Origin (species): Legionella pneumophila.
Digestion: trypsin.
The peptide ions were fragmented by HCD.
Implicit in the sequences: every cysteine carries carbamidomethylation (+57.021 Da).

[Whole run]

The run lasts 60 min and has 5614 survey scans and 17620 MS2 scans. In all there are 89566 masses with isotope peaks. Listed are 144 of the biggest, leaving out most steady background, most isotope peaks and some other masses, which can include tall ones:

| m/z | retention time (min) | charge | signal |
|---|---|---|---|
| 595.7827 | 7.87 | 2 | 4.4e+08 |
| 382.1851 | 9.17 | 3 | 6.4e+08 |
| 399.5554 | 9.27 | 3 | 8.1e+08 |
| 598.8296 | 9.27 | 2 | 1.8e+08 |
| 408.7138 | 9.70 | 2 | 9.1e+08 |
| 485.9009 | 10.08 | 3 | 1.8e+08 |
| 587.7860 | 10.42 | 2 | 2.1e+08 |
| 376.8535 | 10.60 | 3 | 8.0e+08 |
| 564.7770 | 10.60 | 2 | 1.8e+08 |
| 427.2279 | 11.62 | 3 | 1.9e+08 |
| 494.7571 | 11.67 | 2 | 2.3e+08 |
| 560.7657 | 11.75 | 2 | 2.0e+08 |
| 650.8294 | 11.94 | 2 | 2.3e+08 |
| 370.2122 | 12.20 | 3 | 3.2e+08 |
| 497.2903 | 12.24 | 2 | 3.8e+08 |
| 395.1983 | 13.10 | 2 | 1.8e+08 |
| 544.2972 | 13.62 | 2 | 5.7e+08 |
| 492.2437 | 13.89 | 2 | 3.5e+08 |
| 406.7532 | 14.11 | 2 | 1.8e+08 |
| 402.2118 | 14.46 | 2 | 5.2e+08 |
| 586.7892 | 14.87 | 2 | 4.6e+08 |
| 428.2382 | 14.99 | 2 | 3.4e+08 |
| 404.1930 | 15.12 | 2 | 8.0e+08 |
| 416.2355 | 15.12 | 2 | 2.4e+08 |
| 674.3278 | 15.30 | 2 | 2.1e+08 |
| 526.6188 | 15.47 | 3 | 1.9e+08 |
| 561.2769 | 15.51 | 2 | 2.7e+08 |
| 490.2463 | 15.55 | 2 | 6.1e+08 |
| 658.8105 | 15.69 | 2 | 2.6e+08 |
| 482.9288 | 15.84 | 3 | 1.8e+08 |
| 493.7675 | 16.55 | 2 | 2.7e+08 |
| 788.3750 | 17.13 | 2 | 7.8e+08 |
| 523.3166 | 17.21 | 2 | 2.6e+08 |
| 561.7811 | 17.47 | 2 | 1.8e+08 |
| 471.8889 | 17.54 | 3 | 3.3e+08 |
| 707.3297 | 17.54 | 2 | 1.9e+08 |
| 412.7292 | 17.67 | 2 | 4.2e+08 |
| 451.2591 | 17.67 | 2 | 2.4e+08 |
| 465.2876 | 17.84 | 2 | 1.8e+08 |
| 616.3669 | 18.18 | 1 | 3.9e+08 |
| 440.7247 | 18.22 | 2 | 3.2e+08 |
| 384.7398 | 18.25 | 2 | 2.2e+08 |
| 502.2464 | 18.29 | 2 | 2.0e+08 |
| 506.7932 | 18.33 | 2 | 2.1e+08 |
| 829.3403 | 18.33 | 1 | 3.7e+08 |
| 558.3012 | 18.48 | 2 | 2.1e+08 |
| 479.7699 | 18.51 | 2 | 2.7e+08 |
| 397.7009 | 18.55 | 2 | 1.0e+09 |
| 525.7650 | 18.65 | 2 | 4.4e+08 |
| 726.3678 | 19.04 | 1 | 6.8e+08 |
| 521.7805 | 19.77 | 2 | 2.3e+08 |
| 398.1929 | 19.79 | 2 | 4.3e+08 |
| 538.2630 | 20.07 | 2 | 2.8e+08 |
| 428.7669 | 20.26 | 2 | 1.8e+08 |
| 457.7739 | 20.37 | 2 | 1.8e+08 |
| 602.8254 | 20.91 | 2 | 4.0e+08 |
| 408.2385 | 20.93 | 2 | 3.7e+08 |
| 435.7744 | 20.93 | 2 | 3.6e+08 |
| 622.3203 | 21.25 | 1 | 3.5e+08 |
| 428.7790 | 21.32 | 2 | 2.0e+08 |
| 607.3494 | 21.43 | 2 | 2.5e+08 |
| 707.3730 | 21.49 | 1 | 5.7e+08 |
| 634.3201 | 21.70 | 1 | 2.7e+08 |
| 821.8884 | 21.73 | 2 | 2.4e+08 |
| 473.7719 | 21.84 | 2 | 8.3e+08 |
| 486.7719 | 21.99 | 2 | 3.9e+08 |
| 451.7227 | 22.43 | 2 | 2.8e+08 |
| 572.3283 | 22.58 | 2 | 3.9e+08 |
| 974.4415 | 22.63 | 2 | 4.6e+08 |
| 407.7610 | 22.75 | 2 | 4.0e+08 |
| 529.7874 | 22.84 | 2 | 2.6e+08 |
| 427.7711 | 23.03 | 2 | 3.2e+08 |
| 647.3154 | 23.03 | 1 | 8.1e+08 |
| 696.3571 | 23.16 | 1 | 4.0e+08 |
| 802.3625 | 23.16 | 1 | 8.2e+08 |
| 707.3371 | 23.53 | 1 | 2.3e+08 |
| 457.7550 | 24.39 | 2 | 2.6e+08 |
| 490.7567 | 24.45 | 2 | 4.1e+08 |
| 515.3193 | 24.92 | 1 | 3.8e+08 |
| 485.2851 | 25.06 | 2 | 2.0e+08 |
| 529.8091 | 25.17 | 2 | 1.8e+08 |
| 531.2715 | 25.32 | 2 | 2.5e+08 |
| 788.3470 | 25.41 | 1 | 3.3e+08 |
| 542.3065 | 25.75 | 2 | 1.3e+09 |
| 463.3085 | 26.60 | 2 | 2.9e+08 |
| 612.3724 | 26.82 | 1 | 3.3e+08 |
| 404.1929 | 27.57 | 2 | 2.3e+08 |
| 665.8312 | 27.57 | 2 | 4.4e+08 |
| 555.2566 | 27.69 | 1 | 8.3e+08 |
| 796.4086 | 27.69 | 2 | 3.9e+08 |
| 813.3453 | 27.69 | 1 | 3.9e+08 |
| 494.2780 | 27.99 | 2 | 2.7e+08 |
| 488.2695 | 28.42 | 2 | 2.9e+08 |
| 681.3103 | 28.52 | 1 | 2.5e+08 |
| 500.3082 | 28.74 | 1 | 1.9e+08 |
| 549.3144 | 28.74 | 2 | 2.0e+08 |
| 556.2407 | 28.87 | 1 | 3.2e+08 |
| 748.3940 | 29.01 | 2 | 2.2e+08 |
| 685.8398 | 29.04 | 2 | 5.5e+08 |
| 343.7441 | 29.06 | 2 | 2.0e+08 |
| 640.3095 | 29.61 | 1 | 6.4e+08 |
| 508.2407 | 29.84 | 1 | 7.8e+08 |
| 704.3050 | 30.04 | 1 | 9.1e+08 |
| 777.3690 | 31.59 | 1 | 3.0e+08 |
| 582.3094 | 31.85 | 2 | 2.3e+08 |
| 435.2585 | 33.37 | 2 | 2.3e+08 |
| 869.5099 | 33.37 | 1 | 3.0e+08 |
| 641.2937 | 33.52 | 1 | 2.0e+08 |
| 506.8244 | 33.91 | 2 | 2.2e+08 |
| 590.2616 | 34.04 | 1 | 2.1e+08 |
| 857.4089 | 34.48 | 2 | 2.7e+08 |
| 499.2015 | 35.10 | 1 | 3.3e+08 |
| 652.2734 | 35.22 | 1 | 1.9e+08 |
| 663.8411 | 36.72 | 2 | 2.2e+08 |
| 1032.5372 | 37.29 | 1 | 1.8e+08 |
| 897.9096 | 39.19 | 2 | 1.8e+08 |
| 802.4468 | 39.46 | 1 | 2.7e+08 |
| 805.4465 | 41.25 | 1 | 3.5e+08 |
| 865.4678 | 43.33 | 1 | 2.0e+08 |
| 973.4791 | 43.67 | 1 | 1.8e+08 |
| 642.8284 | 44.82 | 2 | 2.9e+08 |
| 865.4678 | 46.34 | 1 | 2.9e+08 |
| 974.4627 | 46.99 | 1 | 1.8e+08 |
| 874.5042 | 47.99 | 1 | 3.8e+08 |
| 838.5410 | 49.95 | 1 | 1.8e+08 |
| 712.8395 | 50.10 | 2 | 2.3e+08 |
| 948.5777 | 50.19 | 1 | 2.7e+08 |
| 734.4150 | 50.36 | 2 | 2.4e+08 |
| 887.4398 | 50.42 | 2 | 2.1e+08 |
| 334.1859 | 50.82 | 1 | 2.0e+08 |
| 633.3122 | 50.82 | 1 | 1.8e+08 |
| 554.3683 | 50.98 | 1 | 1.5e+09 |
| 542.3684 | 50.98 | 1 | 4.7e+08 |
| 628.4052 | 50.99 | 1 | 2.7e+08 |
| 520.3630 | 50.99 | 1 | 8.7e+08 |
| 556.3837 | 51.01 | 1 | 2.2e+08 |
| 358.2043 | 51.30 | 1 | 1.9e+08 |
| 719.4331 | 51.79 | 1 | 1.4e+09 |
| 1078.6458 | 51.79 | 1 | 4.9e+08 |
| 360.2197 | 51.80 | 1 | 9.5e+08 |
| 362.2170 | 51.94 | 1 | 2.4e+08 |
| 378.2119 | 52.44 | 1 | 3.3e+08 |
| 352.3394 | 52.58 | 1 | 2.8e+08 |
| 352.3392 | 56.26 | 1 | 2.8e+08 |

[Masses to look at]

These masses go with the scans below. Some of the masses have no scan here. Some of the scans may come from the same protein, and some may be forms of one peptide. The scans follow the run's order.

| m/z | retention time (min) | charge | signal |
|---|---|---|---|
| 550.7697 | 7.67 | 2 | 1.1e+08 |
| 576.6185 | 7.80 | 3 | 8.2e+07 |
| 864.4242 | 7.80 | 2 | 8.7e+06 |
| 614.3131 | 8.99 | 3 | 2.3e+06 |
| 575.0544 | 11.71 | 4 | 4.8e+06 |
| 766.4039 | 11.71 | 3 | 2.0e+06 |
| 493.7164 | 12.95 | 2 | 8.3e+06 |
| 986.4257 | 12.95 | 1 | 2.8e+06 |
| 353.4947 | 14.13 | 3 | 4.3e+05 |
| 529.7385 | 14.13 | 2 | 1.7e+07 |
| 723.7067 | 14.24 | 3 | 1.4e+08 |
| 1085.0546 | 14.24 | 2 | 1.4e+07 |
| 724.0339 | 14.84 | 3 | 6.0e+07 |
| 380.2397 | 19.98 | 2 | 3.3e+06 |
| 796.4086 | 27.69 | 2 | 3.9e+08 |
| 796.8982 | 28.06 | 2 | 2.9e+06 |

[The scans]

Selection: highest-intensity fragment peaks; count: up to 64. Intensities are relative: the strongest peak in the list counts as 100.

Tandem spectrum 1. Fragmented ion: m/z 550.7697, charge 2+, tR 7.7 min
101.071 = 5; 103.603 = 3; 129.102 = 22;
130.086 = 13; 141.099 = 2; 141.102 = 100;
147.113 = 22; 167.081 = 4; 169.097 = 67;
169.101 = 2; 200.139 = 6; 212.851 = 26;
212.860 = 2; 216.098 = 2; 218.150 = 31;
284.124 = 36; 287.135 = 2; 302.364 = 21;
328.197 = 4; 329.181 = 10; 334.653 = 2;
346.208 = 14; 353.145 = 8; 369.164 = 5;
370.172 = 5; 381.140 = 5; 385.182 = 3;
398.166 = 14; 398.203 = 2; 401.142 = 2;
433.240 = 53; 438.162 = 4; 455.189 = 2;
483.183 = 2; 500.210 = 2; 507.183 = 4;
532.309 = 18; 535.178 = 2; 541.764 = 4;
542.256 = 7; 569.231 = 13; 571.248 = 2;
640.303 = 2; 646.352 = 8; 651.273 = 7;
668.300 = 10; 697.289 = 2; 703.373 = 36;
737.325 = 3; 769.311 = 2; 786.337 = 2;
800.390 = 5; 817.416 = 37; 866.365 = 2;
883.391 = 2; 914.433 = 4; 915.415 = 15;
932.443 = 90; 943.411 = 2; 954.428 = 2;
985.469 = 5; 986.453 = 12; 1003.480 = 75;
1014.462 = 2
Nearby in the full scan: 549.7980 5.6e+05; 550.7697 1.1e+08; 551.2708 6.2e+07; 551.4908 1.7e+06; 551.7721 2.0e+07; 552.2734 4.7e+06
Annotated peaks:
147.113 → y1 +K
218.150 → y2 +A
346.208 → y3 +Q
433.240 → y4 +S
532.309 → y5 +V
646.352 → y6 +N
703.373 → y7 +G
817.416 → y8 +N
932.443 → y9 +D
1003.480 → y10 +A
169.097 → b2 +PA
284.124 → b3 +D
398.166 → b4 +N
455.189 → b5 +G
569.231 → b6 +N
668.300 → b7 +V
883.391 → b9 +SQ
954.428 → b10 +A
129.102 → y1-H2O
130.086 → y1-NH3
200.139 → y2-H2O
328.197 → y3-H2O
329.181 → y3-NH3
800.390 → y8-NH3
914.433 → y9-H2O
915.415 → y9-NH3
985.469 → y10-H2O
986.453 → y10-NH3
381.140 → b4-NH3
438.162 → b5-NH3
651.273 → b7-NH3
737.325 → b8-H2O
866.365 → b9-NH3
141.102 → a2
370.172 → a4
640.303 → a7
541.764 → p-H2O++
542.256 → p-NH3++
216.098 → int. SQ
287.135 → int. SQA
385.182 → int. NGNV
401.142 → int. DNGN
101.071 → imm. Q
Rank 1: PADNGNVSQAK, 0.99

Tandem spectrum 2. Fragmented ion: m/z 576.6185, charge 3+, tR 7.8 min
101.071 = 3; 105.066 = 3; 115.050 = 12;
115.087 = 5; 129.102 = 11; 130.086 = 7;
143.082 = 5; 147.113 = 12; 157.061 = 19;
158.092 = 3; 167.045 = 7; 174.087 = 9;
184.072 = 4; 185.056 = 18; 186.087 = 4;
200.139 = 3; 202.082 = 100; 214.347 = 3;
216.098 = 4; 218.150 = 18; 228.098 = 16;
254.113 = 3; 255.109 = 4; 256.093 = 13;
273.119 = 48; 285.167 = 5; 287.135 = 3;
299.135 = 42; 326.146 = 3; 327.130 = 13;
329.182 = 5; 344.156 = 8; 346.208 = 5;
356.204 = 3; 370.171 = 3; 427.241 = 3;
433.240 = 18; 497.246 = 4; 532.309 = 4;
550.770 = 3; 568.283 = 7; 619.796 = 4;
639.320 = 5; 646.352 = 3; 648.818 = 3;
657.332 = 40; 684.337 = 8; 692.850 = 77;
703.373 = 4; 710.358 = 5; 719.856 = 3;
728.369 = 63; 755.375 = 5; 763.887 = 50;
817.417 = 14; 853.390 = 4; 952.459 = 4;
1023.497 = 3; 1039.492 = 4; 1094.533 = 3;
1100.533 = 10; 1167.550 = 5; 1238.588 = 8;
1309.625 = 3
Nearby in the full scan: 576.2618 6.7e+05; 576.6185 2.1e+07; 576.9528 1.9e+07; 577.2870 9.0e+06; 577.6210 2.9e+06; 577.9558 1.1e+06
Compared with scan 1, the neutral mass is about 627.31 Da heavier. The peaks in common include that scan's y1, y2, y3, y4, y5, y6, y7 and y8.
Annotated peaks:
147.113 → y1 +K
218.150 → y2 +A
346.208 → y3 +Q
433.240 → y4 +S
532.309 → y5 +V
646.352 → y6 +N
703.373 → y7 +G
817.417 → y8 +N
1100.533 → y11 +PAD
550.770 → y11++
657.332 → y13++ +GR
692.850 → y14++ +A
728.369 → y15++ +A
763.887 → y16++ +A
202.082 → b2 +SN
273.119 → b3 +A
344.156 → b4 +A
129.102 → y1-H2O
130.086 → y1-NH3
200.139 → y2-H2O
329.182 → y3-NH3
648.818 → y13-NH3++
684.337 → y14-NH3++
719.856 → y15-NH3++
755.375 → y16-NH3++
184.072 → b2-H2O
185.056 → b2-NH3
255.109 → b3-H2O
256.093 → b3-NH3
326.146 → b4-H2O
327.130 → b4-NH3
174.087 → a2
115.087 → int. AA-CO
143.082 → int. AA
158.092 → int. NA-CO
186.087 → int. NA
216.098 → int. SQ
285.167 → int. AGR
287.135 → int. SQA
356.204 → int. AAGR
101.071 → imm. Q
Rank 1: SNAAAGRPADNGNVSQAK, 0.99

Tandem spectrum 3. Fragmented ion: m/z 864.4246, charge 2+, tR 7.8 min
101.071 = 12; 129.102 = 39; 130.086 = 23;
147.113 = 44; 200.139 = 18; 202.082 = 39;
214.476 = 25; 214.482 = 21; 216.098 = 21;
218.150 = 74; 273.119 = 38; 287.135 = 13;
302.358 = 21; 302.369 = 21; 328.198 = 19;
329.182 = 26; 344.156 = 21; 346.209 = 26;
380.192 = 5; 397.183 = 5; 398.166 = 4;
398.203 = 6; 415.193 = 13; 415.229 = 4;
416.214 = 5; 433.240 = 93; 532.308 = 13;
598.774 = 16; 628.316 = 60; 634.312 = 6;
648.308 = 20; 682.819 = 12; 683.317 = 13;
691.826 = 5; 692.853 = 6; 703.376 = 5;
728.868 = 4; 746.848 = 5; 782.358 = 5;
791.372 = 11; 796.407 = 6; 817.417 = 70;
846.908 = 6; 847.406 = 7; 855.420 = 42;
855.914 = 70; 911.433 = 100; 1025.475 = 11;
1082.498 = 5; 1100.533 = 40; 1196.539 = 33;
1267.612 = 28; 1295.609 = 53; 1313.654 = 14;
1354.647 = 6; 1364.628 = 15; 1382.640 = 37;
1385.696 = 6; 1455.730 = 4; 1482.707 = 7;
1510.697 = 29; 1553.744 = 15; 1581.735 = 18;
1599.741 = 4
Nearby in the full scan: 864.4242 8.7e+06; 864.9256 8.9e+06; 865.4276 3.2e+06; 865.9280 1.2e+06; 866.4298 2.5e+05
The same neutral mass as scan 2, in a different charge state and at about the same time. Recurring here: scan 2's y2, y3, y4, y5, y7, y8, y11 and y14++.
Annotated peaks:
147.113 → y1 +K
218.150 → y2 +A
346.209 → y3 +Q
433.240 → y4 +S
532.308 → y5 +V
703.376 → y7 +GN
817.417 → y8 +N
1100.533 → y11 +PAD
1313.654 → y13 +GR
692.853 → y14++ +A
1455.730 → y15 +A
202.082 → b2 +SN
273.119 → b3 +A
344.156 → b4 +A
415.193 → b5 +A
628.316 → b7 +GR
796.407 → b9 +PA
911.433 → b10 +D
1025.475 → b11 +N
1082.498 → b12 +G
1196.539 → b13 +N
598.774 → b13++
1295.609 → b14 +V
648.308 → b14++
1382.640 → b15 +S
691.826 → b15++
1510.697 → b16 +Q
1581.735 → b17 +A
791.372 → b17++
129.102 → y1-H2O
130.086 → y1-NH3
200.139 → y2-H2O
328.198 → y3-H2O
329.182 → y3-NH3
415.229 → y4-H2O
416.214 → y4-NH3
397.183 → b5-H2O
398.166 → b5-NH3
1364.628 → b15-H2O
682.819 → b15-H2O++
683.317 → b15-NH3++
746.848 → b16-H2O++
1267.612 → a14
1354.647 → a15
1482.707 → a16
1553.744 → a17
855.420 → p-H2O++
855.914 → p-NH3++
216.098 → int. SQ
287.135 → int. SQA
101.071 → imm. Q
Rank 1: SNAAAGRPADNGNVSQAK, 0.99

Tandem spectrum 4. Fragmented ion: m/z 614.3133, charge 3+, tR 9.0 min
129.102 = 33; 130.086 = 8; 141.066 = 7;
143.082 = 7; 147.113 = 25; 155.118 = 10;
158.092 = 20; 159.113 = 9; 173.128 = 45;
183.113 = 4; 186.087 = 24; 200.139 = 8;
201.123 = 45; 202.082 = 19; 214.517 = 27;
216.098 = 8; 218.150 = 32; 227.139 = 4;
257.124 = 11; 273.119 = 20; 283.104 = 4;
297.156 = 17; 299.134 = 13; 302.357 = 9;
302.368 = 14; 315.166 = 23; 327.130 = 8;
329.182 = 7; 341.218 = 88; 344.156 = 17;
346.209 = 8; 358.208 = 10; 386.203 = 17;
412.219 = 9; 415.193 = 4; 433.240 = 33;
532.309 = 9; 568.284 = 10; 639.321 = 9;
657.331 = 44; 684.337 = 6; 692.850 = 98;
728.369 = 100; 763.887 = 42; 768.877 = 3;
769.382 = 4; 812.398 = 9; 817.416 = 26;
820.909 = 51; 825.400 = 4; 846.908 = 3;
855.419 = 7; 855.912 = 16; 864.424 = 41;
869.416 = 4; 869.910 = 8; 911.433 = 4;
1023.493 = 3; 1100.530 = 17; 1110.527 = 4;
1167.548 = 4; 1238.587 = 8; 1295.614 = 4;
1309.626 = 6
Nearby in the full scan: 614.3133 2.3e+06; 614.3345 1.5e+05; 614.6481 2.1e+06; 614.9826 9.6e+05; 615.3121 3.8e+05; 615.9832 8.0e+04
Against scan 3, the neutral mass is about 113.08 Da heavier. The peaks in common include scan 3's y1, y2, y3, y4, y5, y8, y11 and y14++. Shifted by that mass: that scan's b2 to 315.166 (b3 here), b3 to 386.203 (b4 here), b13 to 1309.626 (b14 here).
Annotated peaks:
147.113 → y1 +K
218.150 → y2 +A
346.209 → y3 +Q
433.240 → y4 +S
532.309 → y5 +V
817.416 → y8 +NGN
1100.530 → y11 +PAD
657.331 → y13++ +GR
692.850 → y14++ +A
728.369 → y15++ +A
763.887 → y16++ +A
820.909 → y17++ +N
864.424 → y18++ +S
201.123 → b2 +LS
315.166 → b3 +N
386.203 → b4 +A
1309.626 → b14
812.398 → b17++ +VSQ
129.102 → y1-H2O
130.086 → y1-NH3
200.139 → y2-H2O
329.182 → y3-NH3
684.337 → y14-NH3++
855.419 → y18-H2O++
855.912 → y18-NH3++
183.113 → b2-H2O
297.156 → b3-H2O
173.128 → a2
358.208 → a4
143.082 → int. AA
158.092 → int. NA-CO
186.087 → int. NA
202.082 → int. SN
216.098 → int. SQ
257.124 → int. NAA
273.119 → int. SNA
344.156 → int. SNAA
Rank 1: LSNAAAGRPADNGNVSQAK, 0.99

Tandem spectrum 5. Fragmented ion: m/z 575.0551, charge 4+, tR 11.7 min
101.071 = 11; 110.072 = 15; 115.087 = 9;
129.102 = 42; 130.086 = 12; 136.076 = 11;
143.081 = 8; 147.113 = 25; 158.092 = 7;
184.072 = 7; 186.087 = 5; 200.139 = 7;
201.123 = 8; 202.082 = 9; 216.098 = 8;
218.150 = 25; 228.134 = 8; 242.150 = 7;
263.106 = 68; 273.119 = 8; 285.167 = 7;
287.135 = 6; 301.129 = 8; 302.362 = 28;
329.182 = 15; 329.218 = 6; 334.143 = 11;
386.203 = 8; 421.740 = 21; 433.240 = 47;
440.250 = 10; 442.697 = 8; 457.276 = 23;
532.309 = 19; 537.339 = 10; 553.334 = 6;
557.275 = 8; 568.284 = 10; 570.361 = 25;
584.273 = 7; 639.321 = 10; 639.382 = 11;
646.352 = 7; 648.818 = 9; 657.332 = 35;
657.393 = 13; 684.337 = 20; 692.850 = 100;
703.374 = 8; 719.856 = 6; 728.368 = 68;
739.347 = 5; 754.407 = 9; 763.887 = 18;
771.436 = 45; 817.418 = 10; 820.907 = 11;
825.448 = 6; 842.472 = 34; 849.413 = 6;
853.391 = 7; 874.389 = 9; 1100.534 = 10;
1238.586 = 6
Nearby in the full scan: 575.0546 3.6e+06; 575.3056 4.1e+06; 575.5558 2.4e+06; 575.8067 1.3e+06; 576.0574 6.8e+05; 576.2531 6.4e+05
Relative to scan 4, this peptide measures about 456.27 Da heavier. Shared peaks include that scan's y5, y8, y11, y13++, y14++, y15++, y16++ and y17++. Moved by the same mass: that scan's b2 to 657.393 (b6 here), b3 to 771.436 (b7 here), b4 to 842.472 (b8 here).
Annotated peaks:
147.113 → y1 +K
218.150 → y2 +A
433.240 → y4 +SQ
532.309 → y5 +V
646.352 → y6 +N
703.374 → y7 +G
817.418 → y8 +N
1100.534 → y11 +PAD
657.332 → y13++ +GR
692.850 → y14++ +A
728.368 → y15++ +A
763.887 → y16++ +A
820.907 → y17++ +N
329.218 → b3 +KTV
457.276 → b4 +Q
570.361 → b5 +L
657.393 → b6 +S
771.436 → b7 +N
842.472 → b8 +A
421.740 → b8++
129.102 → y1-H2O
130.086 → y1-NH3
200.139 → y2-H2O
201.123 → y2-NH3
329.182 → y3-NH3
648.818 → y13-NH3++
684.337 → y14-NH3++
719.856 → y15-NH3++
440.250 → b4-NH3
553.334 → b5-NH3
639.382 → b6-H2O
754.407 → b7-NH3
825.448 → b8-NH3
115.087 → int. AA-CO
143.081 → int. AA
158.092 → int. NA-CO
184.072 → int. SN-H2O
186.087 → int. NA
202.082 → int. SN
216.098 → int. SQ
228.134 → int. VQ
242.150 → int. QL
273.119 → int. SNA
285.167 → int. AGR
287.135 → int. SQA
386.203 → int. LSNA
101.071 → imm. Q
Rank 1: KTVQLSNAAAGRPADNGNVSQAK, 0.99

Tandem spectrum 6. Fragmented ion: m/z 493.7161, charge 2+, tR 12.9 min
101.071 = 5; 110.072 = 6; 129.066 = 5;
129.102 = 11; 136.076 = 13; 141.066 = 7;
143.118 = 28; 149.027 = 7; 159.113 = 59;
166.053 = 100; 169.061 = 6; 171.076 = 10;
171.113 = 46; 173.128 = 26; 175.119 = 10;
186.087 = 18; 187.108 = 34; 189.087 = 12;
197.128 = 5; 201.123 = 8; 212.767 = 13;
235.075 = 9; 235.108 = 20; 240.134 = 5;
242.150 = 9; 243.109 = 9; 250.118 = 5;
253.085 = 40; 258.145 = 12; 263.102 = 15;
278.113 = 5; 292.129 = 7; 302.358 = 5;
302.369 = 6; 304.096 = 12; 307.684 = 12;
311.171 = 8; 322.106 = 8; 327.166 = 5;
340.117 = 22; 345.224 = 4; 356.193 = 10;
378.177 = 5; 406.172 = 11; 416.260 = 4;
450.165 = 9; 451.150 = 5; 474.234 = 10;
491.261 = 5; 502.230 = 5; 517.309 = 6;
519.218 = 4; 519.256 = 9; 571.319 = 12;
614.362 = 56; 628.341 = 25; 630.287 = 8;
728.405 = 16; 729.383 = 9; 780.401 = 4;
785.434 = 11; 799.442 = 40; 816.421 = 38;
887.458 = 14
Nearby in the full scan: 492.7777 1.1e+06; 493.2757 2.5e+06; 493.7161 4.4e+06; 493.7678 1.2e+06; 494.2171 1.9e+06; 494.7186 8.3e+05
Annotated peaks:
166.053 → y1 +M[Oxidation]
253.085 → y2 +S
340.117 → y3 +S
171.113 → b2 +LG
242.150 → b3 +A
356.193 → b4 +N
519.256 → b5 +Y
189.087 → y2-CH4SO
235.075 → y2-H2O
322.106 → y3-H2O
450.165 → y4-H2O
451.150 → y4-NH3
502.230 → b5-NH3
630.287 → b6-NH3
143.118 → a2
491.261 → a5
243.109 → int. GAN
406.172 → int. NYQ
101.071 → imm. Q
136.076 → imm. Y
Rank 1: LGANYQSSM[Oxidation], 0.99

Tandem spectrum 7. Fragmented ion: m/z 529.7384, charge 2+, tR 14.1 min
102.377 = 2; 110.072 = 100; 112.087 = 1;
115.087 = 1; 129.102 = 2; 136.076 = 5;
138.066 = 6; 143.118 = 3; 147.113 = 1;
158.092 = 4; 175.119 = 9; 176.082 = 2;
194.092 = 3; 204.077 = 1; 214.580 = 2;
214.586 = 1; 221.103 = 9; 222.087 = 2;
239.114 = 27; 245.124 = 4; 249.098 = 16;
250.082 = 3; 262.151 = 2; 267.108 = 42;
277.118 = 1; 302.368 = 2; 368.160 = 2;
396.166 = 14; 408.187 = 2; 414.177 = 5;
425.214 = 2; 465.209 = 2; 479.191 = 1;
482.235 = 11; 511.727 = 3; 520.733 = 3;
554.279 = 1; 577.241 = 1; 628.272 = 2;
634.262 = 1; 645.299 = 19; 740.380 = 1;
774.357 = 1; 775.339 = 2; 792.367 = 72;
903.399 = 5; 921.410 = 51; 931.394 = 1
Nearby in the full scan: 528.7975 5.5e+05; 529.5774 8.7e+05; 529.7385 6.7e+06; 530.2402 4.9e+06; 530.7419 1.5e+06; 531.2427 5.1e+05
Annotated peaks:
175.119 → y1 +R
262.151 → y2 +S
425.214 → y3 +Y
482.235 → y4 +G
645.299 → y5 +Y
792.367 → y6 +F
921.410 → y7 +E
267.108 → b2 +HE
414.177 → b3 +F
577.241 → b4 +Y
634.262 → b5 +G
158.092 → y1-NH3
245.124 → y2-NH3
408.187 → y3-NH3
465.209 → y4-NH3
628.272 → y5-NH3
774.357 → y6-H2O
775.339 → y6-NH3
903.399 → y7-H2O
249.098 → b2-H2O
396.166 → b3-H2O
239.114 → a2
520.733 → p-H2O++
277.118 → int. EF
368.160 → int. FYG
110.072 → imm. H
112.087 → imm. R-NH3
136.076 → imm. Y
Rank 1: HEFYGYSR, 0.99

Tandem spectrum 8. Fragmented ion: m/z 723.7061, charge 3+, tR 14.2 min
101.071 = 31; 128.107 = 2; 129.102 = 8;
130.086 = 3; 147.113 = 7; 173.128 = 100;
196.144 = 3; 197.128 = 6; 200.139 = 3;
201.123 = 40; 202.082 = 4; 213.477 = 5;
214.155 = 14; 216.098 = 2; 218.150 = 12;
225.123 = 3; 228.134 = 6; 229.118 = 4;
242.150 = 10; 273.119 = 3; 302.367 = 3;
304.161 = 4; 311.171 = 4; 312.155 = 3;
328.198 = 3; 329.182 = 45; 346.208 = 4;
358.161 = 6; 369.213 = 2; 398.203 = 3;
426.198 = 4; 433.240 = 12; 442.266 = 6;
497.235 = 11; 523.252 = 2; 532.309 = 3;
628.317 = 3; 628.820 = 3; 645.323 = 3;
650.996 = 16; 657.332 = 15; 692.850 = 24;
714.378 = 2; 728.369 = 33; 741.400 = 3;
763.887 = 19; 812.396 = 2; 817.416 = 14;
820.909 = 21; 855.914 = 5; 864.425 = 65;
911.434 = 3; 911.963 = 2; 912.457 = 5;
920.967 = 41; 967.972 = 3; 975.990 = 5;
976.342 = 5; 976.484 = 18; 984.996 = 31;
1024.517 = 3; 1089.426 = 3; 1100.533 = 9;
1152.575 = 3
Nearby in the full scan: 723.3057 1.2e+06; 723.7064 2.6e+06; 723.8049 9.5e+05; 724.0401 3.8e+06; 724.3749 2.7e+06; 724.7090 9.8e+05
Compared with scan 5, this peptide measures about 128.09 Da lighter. The peaks in common include that scan's y5, y8, y11, y13++, y14++, y15++, y16++ and y17++. Moved by the same mass: that scan's b3 to 201.123 (b2 here), b4 to 329.182 (b3 here), b5 to 442.266 (b4 here), b8 to 714.378 (b7 here).
Annotated peaks:
147.113 → y1 +K
218.150 → y2 +A
346.208 → y3 +Q
433.240 → y4 +S
532.309 → y5 +V
817.416 → y8 +NGN
1100.533 → y11 +PAD
628.820 → y12++ +R
657.332 → y13++ +G
692.850 → y14++ +A
728.369 → y15++ +A
763.887 → y16++ +A
820.909 → y17++ +N
864.425 → y18++ +S
920.967 → y19++ +L
984.996 → y20++ +Q
201.123 → b2 +TV
329.182 → b3 +Q
442.266 → b4 +L
714.378 → b7 +SNA
912.457 → b19++
976.484 → b20++ +Q
129.102 → y1-H2O
130.086 → y1-NH3
200.139 → y2-H2O
328.198 → y3-H2O
812.396 → y17-NH3++
855.914 → y18-NH3++
911.963 → y19-H2O++
975.990 → y20-H2O++
311.171 → b3-H2O
312.155 → b3-NH3
967.972 → b20-NH3++
173.128 → a2
202.082 → int. SN
214.155 → int. QL-CO
216.098 → int. SQ
228.134 → int. VQ
242.150 → int. QL
273.119 → int. SNA
101.071 → imm. Q
Rank 1: TVQLSNAAAGRPADNGNVSQAK, 0.99

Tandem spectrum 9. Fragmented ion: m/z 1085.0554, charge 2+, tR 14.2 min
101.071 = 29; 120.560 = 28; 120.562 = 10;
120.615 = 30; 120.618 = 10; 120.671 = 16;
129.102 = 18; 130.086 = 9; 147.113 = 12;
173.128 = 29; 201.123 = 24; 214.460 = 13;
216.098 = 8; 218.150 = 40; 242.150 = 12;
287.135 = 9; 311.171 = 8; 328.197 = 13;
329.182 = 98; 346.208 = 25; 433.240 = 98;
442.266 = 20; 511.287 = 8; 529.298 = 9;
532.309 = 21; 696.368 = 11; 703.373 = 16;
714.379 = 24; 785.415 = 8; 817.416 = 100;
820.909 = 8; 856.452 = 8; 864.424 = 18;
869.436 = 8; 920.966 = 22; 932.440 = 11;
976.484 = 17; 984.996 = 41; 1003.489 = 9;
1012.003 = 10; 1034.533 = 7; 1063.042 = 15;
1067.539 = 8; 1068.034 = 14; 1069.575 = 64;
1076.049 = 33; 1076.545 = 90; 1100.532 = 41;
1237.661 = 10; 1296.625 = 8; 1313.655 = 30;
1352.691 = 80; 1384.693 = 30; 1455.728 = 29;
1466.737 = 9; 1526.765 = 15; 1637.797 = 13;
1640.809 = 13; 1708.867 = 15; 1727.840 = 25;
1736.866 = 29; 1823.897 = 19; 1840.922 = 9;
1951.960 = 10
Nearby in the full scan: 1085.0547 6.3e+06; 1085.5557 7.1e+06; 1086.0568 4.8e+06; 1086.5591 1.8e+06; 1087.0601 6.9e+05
The same neutral mass as scan 8, in a different charge state and at about the same time. Recurring here: scan 8's y4, y5, y8, y11, y17++, y18++, y19++ and y20++.
Annotated peaks:
147.113 → y1 +K
218.150 → y2 +A
346.208 → y3 +Q
433.240 → y4 +S
532.309 → y5 +V
703.373 → y7 +GN
817.416 → y8 +N
932.440 → y9 +D
1003.489 → y10 +A
1100.532 → y11 +P
1313.655 → y13 +GR
1384.693 → y14 +A
1455.728 → y15 +A
1526.765 → y16 +A
1640.809 → y17 +N
820.909 → y17++
1727.840 → y18 +S
864.424 → y18++
1840.922 → y19 +L
920.966 → y19++
984.996 → y20++ +Q
1034.533 → y21++ +V
201.123 → b2 +TV
329.182 → b3 +Q
442.266 → b4 +L
529.298 → b5 +S
714.379 → b7 +NA
785.415 → b8 +A
856.452 → b9 +A
1069.575 → b11 +GR
1237.661 → b13 +PA
1352.691 → b14 +D
1466.737 → b15 +N
1637.797 → b17 +GN
1736.866 → b18 +V
1823.897 → b19 +S
1951.960 → b20 +Q
976.484 → b20++
1012.003 → b21++ +A
129.102 → y1-H2O
130.086 → y1-NH3
328.197 → y3-H2O
1296.625 → y13-NH3
311.171 → b3-H2O
511.287 → b5-H2O
696.368 → b7-H2O
173.128 → a2
1708.867 → a18
1076.049 → p-H2O++
1076.545 → p-NH3++
216.098 → int. SQ
242.150 → int. QL
287.135 → int. SQA
101.071 → imm. Q
Rank 1: TVQLSNAAAGRPADNGNVSQAK, 0.99

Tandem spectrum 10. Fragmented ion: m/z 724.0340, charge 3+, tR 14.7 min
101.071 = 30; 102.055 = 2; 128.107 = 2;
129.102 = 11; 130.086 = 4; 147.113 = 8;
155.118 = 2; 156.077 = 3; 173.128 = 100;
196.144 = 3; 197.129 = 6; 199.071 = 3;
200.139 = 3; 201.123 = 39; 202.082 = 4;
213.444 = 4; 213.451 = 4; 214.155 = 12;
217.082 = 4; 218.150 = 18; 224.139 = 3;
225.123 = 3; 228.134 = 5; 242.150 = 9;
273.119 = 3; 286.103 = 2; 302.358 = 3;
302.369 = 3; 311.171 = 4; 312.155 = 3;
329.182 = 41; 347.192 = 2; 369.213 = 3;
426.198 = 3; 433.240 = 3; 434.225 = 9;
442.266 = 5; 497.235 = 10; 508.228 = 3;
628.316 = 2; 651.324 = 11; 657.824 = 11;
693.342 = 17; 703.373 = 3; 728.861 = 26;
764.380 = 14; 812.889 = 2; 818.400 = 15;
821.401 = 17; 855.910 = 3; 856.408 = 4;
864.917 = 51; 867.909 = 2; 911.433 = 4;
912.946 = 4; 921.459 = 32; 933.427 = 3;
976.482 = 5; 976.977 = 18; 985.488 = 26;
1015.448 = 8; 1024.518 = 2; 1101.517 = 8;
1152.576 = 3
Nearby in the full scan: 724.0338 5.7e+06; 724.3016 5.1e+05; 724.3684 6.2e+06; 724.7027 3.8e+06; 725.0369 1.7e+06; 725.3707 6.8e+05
Compared with scan 8, this peptide measures about 0.98 Da heavier. The peaks in common include that scan's b2, b3, b4, y1, y2 and y4. Moved by the same mass, divided by the ion's charge: scan 8's b19++ to 912.946, b20++ to 976.977, y8 to 818.400, y11 to 1101.517, y13++ to 657.824.
Annotated peaks:
147.113 → y1 +K
218.150 → y2 +A
433.240 → y4 +SQ
703.373 → y7 +GNV
818.400 → y8 +N[Deamidated]
933.427 → y9 +D
1101.517 → y11 +PA
657.824 → y13++ +GR
693.342 → y14++ +A
728.861 → y15++ +A
764.380 → y16++ +A
821.401 → y17++ +N
864.917 → y18++ +S
921.459 → y19++ +L
985.488 → y20++ +Q
201.123 → b2 +TV
329.182 → b3 +Q
442.266 → b4 +L
912.946 → b19++
976.977 → b20++ +Q
129.102 → y1-H2O
130.086 → y1-NH3
200.139 → y2-H2O
812.889 → y17-NH3++
855.910 → y18-H2O++
856.408 → y18-NH3++
976.482 → y20-H2O++
311.171 → b3-H2O
312.155 → b3-NH3
173.128 → a2
202.082 → int. SN
214.155 → int. QL-CO
228.134 → int. VQ
242.150 → int. QL
273.119 → int. SNA
101.071 → imm. Q
Rank 1: TVQLSNAAAGRPADN[Deamidated]GNVSQAK, 0.70; or TVQLSNAAAGRPADNGNVSQ[Deamidated]AK, 0.25
These differ only in where the modification sits.

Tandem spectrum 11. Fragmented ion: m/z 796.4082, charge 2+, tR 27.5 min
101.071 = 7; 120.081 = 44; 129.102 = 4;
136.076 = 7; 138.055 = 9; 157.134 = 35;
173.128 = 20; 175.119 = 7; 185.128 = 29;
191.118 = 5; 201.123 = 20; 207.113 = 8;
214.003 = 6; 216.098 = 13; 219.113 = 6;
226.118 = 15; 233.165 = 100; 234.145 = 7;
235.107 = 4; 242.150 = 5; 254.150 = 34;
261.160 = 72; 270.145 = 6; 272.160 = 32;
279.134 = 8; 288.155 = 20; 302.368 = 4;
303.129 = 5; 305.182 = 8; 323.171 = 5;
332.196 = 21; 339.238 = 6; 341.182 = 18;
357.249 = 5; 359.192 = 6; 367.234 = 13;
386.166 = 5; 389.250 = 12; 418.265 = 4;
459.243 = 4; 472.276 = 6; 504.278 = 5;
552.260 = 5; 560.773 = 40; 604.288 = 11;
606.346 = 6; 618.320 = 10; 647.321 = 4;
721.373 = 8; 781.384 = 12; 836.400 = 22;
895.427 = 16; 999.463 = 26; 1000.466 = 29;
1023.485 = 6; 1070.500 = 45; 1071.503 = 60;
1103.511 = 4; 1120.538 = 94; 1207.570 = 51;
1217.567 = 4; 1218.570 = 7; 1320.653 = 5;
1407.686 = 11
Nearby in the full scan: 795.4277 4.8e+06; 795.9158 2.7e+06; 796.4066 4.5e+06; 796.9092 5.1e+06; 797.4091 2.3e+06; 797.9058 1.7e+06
Annotated peaks:
175.119 → y1 +R
389.250 → y3 +TL
504.278 → y4 +D
618.320 → y5 +N
781.384 → y6 +Y
895.427 → y7 +N
1023.485 → y8 +Q
1120.538 → y9 +P
560.773 → y9++
1207.570 → y10 +S
604.288 → y10++
1320.653 → y11 +I
1407.686 → y12 +S
185.128 → b2 +AI
272.160 → b3 +S
472.276 → b5 +IS
1103.511 → y9-NH3
552.260 → y9-NH3++
254.150 → b3-H2O
367.234 → b4-H2O
1071.503 → b10-NH3
157.134 → a2
173.128 → int. IS-CO
201.123 → int. IS
226.118 → int. PQ
270.145 → int. SIS-H2O
288.155 → int. SIS
101.071 → imm. Q
136.076 → imm. Y
Rank 1: AISISPQNYNDTLR, 0.99

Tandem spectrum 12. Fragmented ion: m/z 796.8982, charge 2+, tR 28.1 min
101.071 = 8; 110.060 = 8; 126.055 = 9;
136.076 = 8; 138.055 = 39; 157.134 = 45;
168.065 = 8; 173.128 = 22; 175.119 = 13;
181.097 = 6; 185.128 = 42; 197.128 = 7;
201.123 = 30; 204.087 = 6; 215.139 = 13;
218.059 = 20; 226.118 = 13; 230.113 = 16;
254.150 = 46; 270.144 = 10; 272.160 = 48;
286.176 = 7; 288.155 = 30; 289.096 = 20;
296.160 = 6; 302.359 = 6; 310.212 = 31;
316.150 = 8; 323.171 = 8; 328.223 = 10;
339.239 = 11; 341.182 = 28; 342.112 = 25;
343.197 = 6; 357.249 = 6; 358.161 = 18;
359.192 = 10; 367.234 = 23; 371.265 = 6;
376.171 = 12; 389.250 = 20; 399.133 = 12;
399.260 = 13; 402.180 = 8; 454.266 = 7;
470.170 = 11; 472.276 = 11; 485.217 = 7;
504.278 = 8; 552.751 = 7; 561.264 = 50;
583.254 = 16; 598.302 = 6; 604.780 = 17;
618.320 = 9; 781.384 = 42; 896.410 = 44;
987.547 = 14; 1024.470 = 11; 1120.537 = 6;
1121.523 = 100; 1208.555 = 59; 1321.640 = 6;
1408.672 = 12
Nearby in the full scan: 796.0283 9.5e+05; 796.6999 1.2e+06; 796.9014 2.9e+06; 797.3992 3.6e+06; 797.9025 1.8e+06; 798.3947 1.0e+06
Compared with scan 11, this peptide measures about 0.98 Da heavier. The peaks in common include scan 11's b2, b3, b5, y1, y3, y4, y5 and y6. Moved by the same mass, divided by the ion's charge: scan 11's y7 to 896.410, y8 to 1024.470, y9 to 1121.523, y9++ to 561.264, y10 to 1208.555.
Annotated peaks:
175.119 → y1 +R
389.250 → y3 +TL
504.278 → y4 +D
618.320 → y5 +N
781.384 → y6 +Y
896.410 → y7 +N[Deamidated]
1024.470 → y8 +Q
1121.523 → y9 +P
561.264 → y9++
1208.555 → y10 +S
604.780 → y10++
1321.640 → y11 +I
1408.672 → y12 +S
185.128 → b2 +AI
272.160 → b3 +S
472.276 → b5 +IS
552.751 → y9-NH3++
254.150 → b3-H2O
367.234 → b4-H2O
454.266 → b5-H2O
157.134 → a2
173.128 → int. IS-CO
197.128 → int. TL-H2O
201.123 → int. IS
215.139 → int. TL
226.118 → int. PQ
270.144 → int. SIS-H2O
288.155 → int. SIS
101.071 → imm. Q
136.076 → imm. Y
Rank 1: AISISPQN[Deamidated]YNDTLR, 0.98

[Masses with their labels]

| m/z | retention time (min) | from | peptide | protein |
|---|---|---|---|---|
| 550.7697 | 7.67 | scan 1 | PADNGNVSQAK | Transporter (A0A128XDU8) |
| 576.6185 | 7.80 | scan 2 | SNAAAGRPADNGNVSQAK | Transporter (A0A128XDU8) |
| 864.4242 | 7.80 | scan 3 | SNAAAGRPADNGNVSQAK | Transporter (A0A128XDU8) |
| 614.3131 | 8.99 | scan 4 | LSNAAAGRPADNGNVSQAK | Transporter (A0A128XDU8) |
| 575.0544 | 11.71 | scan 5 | KTVQLSNAAAGRPADNGNVSQAK | Transporter (A0A128XDU8) |
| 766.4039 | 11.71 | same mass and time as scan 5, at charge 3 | KTVQLSNAAAGRPADNGNVSQAK | Transporter (A0A128XDU8) |
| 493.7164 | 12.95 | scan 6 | LGANYQSSM[Oxidation] | Transporter (A0A128XDU8) |
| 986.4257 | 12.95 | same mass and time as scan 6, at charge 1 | LGANYQSSM[Oxidation] | Transporter (A0A128XDU8) |
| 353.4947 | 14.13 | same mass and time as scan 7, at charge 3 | HEFYGYSR | Transporter (A0A128XDU8) |
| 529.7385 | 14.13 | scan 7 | HEFYGYSR | Transporter (A0A128XDU8) |
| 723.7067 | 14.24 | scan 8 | TVQLSNAAAGRPADNGNVSQAK | Transporter (A0A128XDU8) |
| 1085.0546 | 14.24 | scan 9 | TVQLSNAAAGRPADNGNVSQAK | Transporter (A0A128XDU8) |
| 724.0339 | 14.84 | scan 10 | TVQLSNAAAGRPADN[Deamidated]GNVSQAK (site uncertain) | Transporter (A0A128XDU8) |
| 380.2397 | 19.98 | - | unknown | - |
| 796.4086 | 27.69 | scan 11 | AISISPQNYNDTLR | Transporter (A0A128XDU8) |
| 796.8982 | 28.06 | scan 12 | AISISPQN[Deamidated]YNDTLR | Transporter (A0A128XDU8) |

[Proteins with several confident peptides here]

- Scans 1, 2, 3, 4, 5, 6, 7, 8, 9, 10, 11 and 12: 8 peptides of Transporter (JBJ86_07890, A0A128XDU8). These scans cover residues 259-267, 269-276 and 342-378 of its 492 residues.